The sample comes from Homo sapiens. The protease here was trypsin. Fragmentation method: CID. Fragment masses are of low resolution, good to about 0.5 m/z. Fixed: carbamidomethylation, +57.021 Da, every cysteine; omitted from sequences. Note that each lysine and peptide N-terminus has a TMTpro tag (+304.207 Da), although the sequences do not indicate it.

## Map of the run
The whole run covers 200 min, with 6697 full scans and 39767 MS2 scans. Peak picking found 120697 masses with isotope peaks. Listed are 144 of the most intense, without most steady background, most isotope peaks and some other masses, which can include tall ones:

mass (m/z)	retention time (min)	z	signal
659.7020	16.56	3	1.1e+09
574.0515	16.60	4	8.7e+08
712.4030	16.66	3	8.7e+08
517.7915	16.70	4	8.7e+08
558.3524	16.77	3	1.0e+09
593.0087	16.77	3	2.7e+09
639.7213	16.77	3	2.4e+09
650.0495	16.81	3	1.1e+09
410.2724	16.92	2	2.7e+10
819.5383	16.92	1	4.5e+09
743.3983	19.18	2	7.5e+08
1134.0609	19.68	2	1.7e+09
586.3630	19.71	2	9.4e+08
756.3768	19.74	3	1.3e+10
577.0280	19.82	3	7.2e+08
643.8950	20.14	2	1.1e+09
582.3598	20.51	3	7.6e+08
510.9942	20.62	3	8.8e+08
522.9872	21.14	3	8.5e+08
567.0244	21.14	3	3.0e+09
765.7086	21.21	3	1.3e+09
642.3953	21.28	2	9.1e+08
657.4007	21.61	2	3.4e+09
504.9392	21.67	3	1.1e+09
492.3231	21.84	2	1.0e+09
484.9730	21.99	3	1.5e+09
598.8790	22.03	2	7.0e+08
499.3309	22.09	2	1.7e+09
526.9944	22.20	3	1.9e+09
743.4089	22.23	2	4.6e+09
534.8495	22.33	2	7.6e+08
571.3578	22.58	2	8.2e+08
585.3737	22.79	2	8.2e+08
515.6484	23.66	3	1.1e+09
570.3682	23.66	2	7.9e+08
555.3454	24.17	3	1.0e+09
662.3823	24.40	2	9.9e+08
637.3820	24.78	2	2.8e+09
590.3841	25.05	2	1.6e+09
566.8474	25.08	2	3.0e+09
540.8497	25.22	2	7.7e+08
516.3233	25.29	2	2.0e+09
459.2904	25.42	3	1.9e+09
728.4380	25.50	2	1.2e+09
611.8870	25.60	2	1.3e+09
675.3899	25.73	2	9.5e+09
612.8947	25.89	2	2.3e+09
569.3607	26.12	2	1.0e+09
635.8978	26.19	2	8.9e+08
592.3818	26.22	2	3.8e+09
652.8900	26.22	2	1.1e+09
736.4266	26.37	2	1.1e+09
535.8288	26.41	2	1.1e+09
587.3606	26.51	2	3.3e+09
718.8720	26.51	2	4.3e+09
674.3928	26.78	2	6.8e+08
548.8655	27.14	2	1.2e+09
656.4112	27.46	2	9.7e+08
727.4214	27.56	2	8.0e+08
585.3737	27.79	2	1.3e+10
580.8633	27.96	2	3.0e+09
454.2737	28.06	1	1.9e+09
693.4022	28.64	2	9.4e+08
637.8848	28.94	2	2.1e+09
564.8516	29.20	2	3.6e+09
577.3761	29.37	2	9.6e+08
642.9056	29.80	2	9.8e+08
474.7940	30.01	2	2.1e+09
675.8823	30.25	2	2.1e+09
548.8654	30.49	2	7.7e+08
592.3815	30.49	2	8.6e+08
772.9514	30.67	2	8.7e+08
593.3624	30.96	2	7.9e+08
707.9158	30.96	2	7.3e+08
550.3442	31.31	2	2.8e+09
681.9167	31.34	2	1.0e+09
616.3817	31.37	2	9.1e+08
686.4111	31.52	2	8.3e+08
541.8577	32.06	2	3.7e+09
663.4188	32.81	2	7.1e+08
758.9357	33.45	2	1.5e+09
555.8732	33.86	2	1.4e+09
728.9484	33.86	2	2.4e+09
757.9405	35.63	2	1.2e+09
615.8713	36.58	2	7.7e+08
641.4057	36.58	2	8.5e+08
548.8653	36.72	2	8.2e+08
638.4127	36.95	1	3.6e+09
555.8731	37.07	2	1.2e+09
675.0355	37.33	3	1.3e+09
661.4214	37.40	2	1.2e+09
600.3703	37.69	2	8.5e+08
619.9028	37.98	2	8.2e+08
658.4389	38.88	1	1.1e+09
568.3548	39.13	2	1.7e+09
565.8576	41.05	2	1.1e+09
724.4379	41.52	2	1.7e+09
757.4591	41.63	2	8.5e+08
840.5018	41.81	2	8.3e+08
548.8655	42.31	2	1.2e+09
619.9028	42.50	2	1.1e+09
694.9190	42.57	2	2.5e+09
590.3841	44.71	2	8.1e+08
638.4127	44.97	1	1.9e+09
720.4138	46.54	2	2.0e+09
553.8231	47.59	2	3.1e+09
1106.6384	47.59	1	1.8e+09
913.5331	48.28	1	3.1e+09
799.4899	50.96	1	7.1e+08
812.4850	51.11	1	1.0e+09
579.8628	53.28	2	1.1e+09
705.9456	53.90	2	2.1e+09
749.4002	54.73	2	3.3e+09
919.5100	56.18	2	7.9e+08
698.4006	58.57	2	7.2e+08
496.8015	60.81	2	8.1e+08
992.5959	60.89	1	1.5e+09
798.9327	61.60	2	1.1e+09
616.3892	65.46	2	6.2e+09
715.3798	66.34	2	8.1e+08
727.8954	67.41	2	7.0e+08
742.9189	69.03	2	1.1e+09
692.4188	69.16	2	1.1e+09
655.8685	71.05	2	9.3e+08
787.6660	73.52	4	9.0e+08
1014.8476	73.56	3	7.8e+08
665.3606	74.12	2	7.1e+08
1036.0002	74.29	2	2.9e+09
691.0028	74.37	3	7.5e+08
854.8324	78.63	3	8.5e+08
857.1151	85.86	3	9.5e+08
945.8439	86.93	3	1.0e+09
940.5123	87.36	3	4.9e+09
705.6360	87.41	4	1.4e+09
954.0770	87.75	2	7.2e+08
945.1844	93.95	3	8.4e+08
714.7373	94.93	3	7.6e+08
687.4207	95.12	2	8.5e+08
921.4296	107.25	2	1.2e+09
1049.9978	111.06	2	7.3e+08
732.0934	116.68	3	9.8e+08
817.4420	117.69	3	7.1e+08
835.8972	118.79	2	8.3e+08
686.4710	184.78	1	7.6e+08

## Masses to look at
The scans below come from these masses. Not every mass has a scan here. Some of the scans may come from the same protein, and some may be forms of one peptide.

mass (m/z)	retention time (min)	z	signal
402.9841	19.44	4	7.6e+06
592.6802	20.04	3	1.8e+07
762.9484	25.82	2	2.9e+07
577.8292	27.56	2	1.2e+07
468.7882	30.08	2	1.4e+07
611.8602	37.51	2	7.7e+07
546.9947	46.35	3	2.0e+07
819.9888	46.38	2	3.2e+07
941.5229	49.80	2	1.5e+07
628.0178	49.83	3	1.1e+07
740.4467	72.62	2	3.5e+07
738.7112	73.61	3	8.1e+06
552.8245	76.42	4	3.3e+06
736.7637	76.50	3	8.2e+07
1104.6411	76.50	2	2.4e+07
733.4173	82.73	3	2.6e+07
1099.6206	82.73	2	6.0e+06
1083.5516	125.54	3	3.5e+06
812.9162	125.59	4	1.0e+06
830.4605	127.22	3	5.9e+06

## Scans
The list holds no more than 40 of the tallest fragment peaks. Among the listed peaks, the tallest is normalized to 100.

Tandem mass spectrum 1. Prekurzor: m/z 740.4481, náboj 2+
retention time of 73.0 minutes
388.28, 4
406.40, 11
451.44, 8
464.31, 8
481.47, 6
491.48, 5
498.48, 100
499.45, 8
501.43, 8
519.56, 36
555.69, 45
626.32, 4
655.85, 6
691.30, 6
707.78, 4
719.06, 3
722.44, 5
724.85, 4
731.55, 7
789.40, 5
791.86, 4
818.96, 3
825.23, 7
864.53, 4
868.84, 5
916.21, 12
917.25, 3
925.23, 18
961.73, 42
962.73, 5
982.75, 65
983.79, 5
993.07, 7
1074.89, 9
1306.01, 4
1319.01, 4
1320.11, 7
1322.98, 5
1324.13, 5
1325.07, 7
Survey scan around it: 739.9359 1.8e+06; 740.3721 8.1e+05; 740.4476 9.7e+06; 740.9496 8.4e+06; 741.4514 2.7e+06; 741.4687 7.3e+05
Assignments: 498.48 is y_4 | 864.53 is y_8 | 961.73 is y_9 +P | 1074.89 is y_10 +L | 406.40 is b_1 +T | 519.56 is b_2 +L | 982.75 is b_7 | 1306.01 is b_10 +PLL | 501.43 is b_2-H2O | 491.48 is a_2 | 499.45 is y_4+i | 962.73 is y_9+i | 983.79 is b_7+i
Best match: TLPPGPDPLLR (0.98)
Protein: Pro-interleukin-16 (IL16, Q14005)

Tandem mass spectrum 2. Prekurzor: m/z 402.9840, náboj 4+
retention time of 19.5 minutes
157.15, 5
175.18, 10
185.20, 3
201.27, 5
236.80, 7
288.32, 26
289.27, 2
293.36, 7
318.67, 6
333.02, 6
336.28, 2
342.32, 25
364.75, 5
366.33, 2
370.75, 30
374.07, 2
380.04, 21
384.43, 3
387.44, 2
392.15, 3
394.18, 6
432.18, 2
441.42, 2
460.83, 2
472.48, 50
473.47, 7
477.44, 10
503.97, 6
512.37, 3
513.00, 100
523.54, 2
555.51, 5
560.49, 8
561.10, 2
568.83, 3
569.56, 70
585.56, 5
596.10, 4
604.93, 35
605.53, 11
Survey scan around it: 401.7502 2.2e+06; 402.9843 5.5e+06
Assignments: 175.18 is y_1 +R | 288.32 is y_2 +L | 472.48 is y_4 +AI | 585.56 is y_5 +L | 477.44 is b_6^2 | 513.00 is b_7^2 +A | 569.56 is b_8^2 +L | 380.04 is b_8^3 | 604.93 is b_9^2 +A | 342.32 is b_7^3 or b_4-H2O^2 | 473.47 is y_4+i
Best match: GTTHHDALAILR (0.99)
Protein: Pro-interleukin-16 (IL16, Q14005)

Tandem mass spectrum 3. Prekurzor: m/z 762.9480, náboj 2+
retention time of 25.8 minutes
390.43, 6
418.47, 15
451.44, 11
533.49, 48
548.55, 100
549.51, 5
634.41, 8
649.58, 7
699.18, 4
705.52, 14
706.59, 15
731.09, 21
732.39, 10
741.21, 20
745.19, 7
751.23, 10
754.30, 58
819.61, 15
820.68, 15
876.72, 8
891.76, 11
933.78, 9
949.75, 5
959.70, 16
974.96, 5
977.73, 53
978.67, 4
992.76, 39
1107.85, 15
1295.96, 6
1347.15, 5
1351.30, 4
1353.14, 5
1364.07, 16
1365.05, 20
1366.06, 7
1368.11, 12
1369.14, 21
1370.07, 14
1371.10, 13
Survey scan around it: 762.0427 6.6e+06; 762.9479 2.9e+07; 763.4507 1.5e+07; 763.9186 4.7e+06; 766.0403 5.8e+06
Assignments: 451.44 is y_1 +K | 548.55 is y_2 +P | 649.58 is y_3 +T | 706.59 is y_4 +G | 820.68 is y_5 +N | 891.76 is y_6 +A | 992.76 is y_7 +T | 1107.85 is y_8 +D | 418.47 is b_1 +L | 533.49 is b_2 +D | 634.41 is b_3 +T | 705.52 is b_4 +A | 819.61 is b_5 +N | 876.72 is b_6 +G | 977.73 is b_7 +T | 959.70 is b_7-H2O | 390.43 is a_1 | 949.75 is a_7 | 754.30 is prec-H2O^2 | 549.51 is y_2+i | 978.67 is b_7+i
Best match: LDTANGTPK (0.99)
Protein: Pro-interleukin-16 (IL16, Q14005)

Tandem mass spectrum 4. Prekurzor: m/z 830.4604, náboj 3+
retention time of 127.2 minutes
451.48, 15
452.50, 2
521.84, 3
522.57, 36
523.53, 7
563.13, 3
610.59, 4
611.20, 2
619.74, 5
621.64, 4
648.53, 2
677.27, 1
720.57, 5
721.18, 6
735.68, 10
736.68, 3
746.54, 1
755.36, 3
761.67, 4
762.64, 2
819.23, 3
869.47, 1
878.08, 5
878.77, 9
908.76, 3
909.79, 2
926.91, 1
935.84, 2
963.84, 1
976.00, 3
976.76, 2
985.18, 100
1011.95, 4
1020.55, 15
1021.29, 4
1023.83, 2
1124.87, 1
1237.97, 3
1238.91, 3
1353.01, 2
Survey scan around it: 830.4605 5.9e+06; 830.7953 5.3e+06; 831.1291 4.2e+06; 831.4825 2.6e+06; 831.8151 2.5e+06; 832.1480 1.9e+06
Assignments: 451.48 is y_1 +K | 522.57 is y_2 +A | 621.64 is y_3 +V | 735.68 is y_4 +N | 648.53 is b_3 +TEL | 761.67 is b_4 +L | 908.76 is b_5 +F | 1023.83 is b_6 +D | 1124.87 is b_7 +T | 1237.97 is b_8 +I | 619.74 is b_8^2 | 1353.01 is b_9 +D | 720.57 is b_10^2 +S | 878.08 is b_13^2 +SEV | 610.59 is b_8-H2O^2 | 452.50 is y_1+i | 523.53 is y_2+i | 736.68 is y_4+i | 762.64 is b_4+i | 909.79 is b_5+i | 1238.91 is b_8+i
Best match: TELLFDTIDSSEVNVAK (0.99)
Protein: FAST kinase domain-containing protein 1, mitochondrial (FASTKD1, Q53R41)

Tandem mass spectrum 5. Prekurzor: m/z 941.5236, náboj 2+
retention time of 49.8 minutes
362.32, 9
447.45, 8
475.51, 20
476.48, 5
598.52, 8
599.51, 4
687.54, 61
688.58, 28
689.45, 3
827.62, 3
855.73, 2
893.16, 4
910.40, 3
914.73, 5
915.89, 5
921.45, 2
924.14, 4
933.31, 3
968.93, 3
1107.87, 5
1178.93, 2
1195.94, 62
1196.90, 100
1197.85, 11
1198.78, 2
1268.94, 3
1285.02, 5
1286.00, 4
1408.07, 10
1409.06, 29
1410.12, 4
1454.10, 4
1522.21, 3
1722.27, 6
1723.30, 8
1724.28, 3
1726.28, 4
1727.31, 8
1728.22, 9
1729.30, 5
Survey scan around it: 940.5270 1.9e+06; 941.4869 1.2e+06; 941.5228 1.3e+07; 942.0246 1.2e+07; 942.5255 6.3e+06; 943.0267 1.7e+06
Assignments: 598.52 is y_6 | 914.73 is y_9 +STQ | 1195.94 is y_12 +PAL | 1408.07 is y_14 +PD | 362.32 is b_1 +G | 475.51 is b_2 +L | 687.54 is b_4 +PD | 855.73 is b_6 +PA | 968.93 is b_7 +L | 1285.02 is b_10 +STQ | 1178.93 is y_12-NH3 | 447.45 is a_2 | 1522.21 is a_13 | 476.48 is b_2+i | 599.51 is y_6+i | 688.58 is b_4+i | 1286.00 is b_10+i
Best match: GLPDPALSTQPAPASR (0.90)
Protein: Pro-interleukin-16 (IL16, Q14005)

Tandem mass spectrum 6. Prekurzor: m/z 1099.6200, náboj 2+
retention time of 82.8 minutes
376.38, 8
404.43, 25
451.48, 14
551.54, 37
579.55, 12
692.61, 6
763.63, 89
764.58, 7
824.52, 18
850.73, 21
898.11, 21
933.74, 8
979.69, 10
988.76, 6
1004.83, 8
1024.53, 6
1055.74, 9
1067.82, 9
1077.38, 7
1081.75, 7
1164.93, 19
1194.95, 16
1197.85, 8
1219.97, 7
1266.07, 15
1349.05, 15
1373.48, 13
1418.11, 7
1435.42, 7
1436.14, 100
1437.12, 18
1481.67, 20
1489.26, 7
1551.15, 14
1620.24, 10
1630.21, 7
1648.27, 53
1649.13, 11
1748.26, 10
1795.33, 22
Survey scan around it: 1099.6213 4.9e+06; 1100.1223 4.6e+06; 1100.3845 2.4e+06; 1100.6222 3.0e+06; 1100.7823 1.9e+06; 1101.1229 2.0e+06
Assignments: 451.48 is y_1 +K | 579.55 is y_2 +Q | 692.61 is y_3 +I | 850.73 is y_5 +GT | 979.69 is y_6 +E | 1194.95 is y_8 +SQ | 1266.07 is y_9 +A | 1436.14 is y_11 +GL | 1551.15 is y_12 +N(+0.98) | 1648.27 is y_13 +P | 1795.33 is y_14 +F | 898.11 is y_14^2 | 404.43 is b_1 +V | 551.54 is b_2 +F | 763.63 is b_4 +PN(+0.98) | 933.74 is b_6 +GL | 1004.83 is b_7 +A | 1219.97 is b_9 +SQ | 1349.05 is b_10 +E | 1620.24 is b_13 +GTI | 1748.26 is b_14 +Q | 1418.11 is y_11-H2O | 1630.21 is y_13-H2O | 1489.26 is b_12-H2O | 376.38 is a_1 | 764.58 is b_4+i | 1437.12 is y_11+i | 1649.13 is y_13+i
Best match: VFPN(+0.98)GLASQEGTIQK (0.98)
Protein: Pro-interleukin-16 (IL16, Q14005)

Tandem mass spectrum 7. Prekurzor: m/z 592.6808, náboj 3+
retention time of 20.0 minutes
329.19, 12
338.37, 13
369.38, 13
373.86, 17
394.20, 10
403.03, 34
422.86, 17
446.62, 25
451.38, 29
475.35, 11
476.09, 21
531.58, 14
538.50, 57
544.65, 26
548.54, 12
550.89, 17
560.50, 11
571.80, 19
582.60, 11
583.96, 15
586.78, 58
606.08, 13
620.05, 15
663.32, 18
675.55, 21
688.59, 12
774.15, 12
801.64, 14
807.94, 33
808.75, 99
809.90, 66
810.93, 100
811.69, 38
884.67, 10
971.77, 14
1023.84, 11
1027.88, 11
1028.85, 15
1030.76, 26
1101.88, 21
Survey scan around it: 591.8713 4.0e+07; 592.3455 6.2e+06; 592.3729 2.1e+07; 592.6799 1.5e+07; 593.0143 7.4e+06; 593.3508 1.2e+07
Assignments: 451.38 is y_1 +K | 538.50 is y_2 +S | 675.55 is y_3 +H | 338.37 is y_3^2 | 373.86 is y_4^2 +A | 531.58 is b_2 +LI | 1030.76 is b_7 | 1101.88 is b_8 +A | 620.05 is b_9^2 +H | 586.78 is prec-H2O^3
Best match: LIQQGADAHSK (0.99)
Protein: Hamartin (TSC1, Q92574)

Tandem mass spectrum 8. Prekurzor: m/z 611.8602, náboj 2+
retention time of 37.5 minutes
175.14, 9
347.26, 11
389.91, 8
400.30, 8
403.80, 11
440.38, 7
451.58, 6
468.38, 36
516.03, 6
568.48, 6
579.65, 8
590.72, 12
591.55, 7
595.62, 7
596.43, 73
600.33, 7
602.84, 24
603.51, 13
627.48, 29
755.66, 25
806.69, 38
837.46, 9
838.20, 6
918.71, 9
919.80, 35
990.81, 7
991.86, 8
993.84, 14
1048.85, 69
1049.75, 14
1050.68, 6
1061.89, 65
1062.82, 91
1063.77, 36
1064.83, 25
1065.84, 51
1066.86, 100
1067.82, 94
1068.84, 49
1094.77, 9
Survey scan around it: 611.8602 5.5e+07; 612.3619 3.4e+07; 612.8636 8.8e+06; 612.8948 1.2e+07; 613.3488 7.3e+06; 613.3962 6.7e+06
Assignments: 175.14 is y_1 +R | 627.48 is y_5 | 755.66 is y_6 +Q | 468.38 is b_1 +Y | 596.43 is b_2 +Q | 806.69 is b_4 +PL | 919.80 is b_5 +L | 1048.85 is b_6 +E | 400.30 is y_3-NH3 | 579.65 is b_2-NH3 | 440.38 is a_1 | 568.48 is a_2 | 602.84 is prec-H2O^2 | 1049.75 is b_6+i
Best match: YQPLLER (0.99)
Protein: FAST kinase domain-containing protein 1, mitochondrial (FASTKD1, Q53R41)

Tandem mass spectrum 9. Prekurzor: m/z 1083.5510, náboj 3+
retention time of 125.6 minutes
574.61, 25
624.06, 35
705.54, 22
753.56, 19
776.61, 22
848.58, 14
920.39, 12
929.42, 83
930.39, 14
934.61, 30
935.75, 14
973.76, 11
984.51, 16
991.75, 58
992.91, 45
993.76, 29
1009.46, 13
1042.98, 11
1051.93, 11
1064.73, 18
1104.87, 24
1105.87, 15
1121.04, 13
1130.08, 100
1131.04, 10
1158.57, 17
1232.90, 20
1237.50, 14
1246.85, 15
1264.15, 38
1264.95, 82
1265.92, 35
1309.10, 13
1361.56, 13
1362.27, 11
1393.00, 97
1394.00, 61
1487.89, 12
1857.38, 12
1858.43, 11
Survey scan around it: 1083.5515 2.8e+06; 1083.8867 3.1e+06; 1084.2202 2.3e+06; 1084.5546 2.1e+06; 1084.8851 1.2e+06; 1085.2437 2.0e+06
Assignments: 574.61 is y_5 | 705.54 is y_6 +M | 776.61 is y_7 +A | 934.61 is y_9 +GT | 991.75 is y_10 +G | 1104.87 is y_11 +L | 1232.90 is y_12 +Q | 1857.38 is y_18 | 929.42 is y_18^2 | 1042.98 is y_20^2 +VQ | 848.58 is b_6 | 1064.73 is b_8 +SE | 1264.95 is b_10 +TV | 1393.00 is b_11 +Q | 1009.46 is b_17^2 | 1130.08 is b_19^2 +QL | 1158.57 is b_20^2 +G | 1237.50 is b_22^2 +GT | 973.76 is y_10-H2O | 920.39 is y_18-H2O^2 | 1246.85 is b_10-H2O | 1121.04 is b_19-H2O^2 | 992.91 is y_10+i | 1105.87 is y_11+i | 1265.92 is b_10+i | 1394.00 is b_11+i | 1858.43 is y_18+i
Best match: GAASEQSETVQPGDEILQLGGTAMQGLTR (0.90)
Protein: Pro-interleukin-16 (IL16, Q14005)

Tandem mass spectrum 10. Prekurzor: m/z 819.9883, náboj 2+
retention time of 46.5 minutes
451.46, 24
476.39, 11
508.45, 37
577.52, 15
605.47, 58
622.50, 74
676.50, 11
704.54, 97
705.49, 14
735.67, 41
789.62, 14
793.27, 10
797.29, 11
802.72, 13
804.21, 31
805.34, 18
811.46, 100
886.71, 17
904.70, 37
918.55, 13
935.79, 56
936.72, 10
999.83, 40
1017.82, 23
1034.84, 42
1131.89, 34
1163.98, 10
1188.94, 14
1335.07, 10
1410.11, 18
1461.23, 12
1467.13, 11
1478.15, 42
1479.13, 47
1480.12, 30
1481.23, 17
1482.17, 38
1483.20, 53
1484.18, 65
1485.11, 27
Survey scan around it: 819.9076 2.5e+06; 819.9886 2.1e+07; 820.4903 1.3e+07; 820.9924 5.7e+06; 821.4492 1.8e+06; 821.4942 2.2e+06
Assignments: 451.46 is y_1 +K | 508.45 is y_2 +G | 622.50 is y_3 +N | 735.67 is y_4 +I | 935.79 is y_6 +LS | 1034.84 is y_7 +V | 1163.98 is y_8 +E | 476.39 is b_2 +GN | 605.47 is b_3 +E | 704.54 is b_4 +V | 904.70 is b_6 +LS | 1131.89 is b_8 +IN | 1188.94 is b_9 +G | 886.71 is b_6-H2O | 999.83 is b_7-H2O | 577.52 is a_3 | 676.50 is a_4 | 789.62 is a_5 | 1017.82 is b_7 or y_7-NH3 | 811.46 is prec-H2O^2 | 705.49 is b_4+i | 936.72 is y_6+i
Best match: GNEVLSINGK (0.99)
Protein: Pro-interleukin-16 (IL16, Q14005)

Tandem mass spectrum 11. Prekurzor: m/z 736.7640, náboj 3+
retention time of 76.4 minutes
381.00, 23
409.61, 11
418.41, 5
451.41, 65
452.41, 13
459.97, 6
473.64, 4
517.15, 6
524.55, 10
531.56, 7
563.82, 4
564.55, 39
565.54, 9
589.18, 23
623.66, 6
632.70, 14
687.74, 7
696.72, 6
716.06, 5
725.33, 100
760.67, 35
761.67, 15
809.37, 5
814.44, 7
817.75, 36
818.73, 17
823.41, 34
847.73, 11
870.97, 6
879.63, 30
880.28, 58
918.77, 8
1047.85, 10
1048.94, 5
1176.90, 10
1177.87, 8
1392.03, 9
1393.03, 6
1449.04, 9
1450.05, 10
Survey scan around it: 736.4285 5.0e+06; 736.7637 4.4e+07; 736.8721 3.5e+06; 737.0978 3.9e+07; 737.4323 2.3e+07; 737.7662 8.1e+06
Assignments: 451.41 is y_1 +K | 564.55 is y_2 +L | 760.67 is y_4 +PV | 381.00 is y_4^2 | 817.75 is y_5 +G | 409.61 is y_5^2 | 473.64 is y_6^2 +Q | 517.15 is y_7^2 +S | 418.41 is b_1 +L | 531.56 is b_2 +L | 847.73 is b_5 +STQ | 918.77 is b_6 +A | 459.97 is b_6^2 | 1047.85 is b_7 +E | 524.55 is b_7^2 | 1176.90 is b_8 +E | 589.18 is b_8^2 | 632.70 is b_9^2 +S | 1392.03 is b_10 +Q | 696.72 is b_10^2 | 1449.04 is b_11 +G | 725.33 is b_11^2 | 823.41 is b_13^2 +PV | 879.63 is b_14^2 +L | 623.66 is b_9-H2O^2 | 687.74 is b_10-H2O^2 | 716.06 is b_11-H2O^2 | 452.41 is y_1+i | 565.54 is y_2+i | 761.67 is y_4+i | 818.73 is y_5+i | 1048.94 is b_7+i | 1177.87 is b_8+i | 1393.03 is b_10+i | 1450.05 is b_11+i
Best match: LLSTQAEESQGPVLK (0.99)
Protein: Pro-interleukin-16 (IL16, Q14005)

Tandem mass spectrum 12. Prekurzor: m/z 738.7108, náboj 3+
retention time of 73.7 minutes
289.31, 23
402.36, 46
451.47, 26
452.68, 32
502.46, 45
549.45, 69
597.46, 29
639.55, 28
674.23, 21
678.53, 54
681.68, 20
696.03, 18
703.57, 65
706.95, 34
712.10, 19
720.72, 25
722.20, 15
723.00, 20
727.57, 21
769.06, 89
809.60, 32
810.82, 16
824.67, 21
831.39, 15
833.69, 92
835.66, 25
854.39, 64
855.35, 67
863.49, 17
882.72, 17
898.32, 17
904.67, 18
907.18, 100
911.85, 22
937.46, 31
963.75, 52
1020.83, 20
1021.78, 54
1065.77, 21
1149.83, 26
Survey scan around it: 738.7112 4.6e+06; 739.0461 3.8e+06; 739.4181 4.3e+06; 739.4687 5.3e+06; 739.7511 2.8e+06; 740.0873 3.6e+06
Assignments: 289.31 is y_2 +NR | 402.36 is y_3 +L | 549.45 is y_4 +F | 678.53 is y_5 +E | 809.60 is y_6 +M | 937.46 is y_7 +Q | 1065.77 is y_8 +Q | 597.46 is y_9^2 +Q | 855.35 is y_14^2 | 835.66 is b_5 | 1021.78 is b_7 +SV | 1149.83 is b_8 +Q | 639.55 is b_9^2 +Q | 703.57 is b_10^2 +Q | 769.06 is b_11^2 +M | 833.69 is b_12^2 +E | 907.18 is b_13^2 +F | 963.75 is b_14^2 +L | 1020.83 is b_15^2 +N | 681.68 is y_11-H2O^2 | 904.67 is b_6-H2O | 824.67 is b_12-H2O^2 | 898.32 is b_13-H2O^2
Best match: LSNSESVQQQMEFLNR (0.99)
Protein: Hamartin (TSC1, Q92574)

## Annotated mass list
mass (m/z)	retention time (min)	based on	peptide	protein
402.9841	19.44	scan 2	GTTHHDALAILR	IL16
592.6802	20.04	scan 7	LIQQGADAHSK	TSC1
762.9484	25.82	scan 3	LDTANGTPK	IL16
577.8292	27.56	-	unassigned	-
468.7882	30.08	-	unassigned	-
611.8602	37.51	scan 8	YQPLLER	FASTKD1
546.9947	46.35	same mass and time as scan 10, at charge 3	GNEVLSINGK	IL16
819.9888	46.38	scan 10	GNEVLSINGK	IL16
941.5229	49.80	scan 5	GLPDPALSTQPAPASR	IL16
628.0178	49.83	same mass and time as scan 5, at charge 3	GLPDPALSTQPAPASR	IL16
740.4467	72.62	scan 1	TLPPGPDPLLR	IL16
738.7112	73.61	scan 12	LSNSESVQQQMEFLNR	TSC1
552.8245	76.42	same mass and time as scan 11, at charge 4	LLSTQAEESQGPVLK	IL16
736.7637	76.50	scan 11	LLSTQAEESQGPVLK	IL16
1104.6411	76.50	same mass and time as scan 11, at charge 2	LLSTQAEESQGPVLK	IL16
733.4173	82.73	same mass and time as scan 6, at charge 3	VFPN(+0.98)GLASQEGTIQK	IL16
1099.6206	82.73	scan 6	VFPN(+0.98)GLASQEGTIQK	IL16
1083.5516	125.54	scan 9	GAASEQSETVQPGDEILQLGGTAMQGLTR	IL16
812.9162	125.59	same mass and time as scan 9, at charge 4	GAASEQSETVQPGDEILQLGGTAMQGLTR	IL16
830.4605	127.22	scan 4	TELLFDTIDSSEVNVAK	FASTKD1

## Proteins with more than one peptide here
- Scans 1, 2, 3, 5, 6, 9, 10 and 11: 8 peptides of Pro-interleukin-16 (IL16, Q14005). These scans cover residues 761-769, 808-823, 933-958, 1144-1168, 1172-1183 and 1269-1297 of its 1332 residues.
- Scans 4 and 8: 2 peptides of FAST kinase domain-containing protein 1, mitochondrial (FASTKD1, Q53R41). These scans cover residues 216-232 and 245-251 of its 847 residues.
- Scans 7 and 12: 2 peptides of Hamartin (TSC1, Q92574). These scans cover residues 652-662 and 835-850 of its 1164 residues.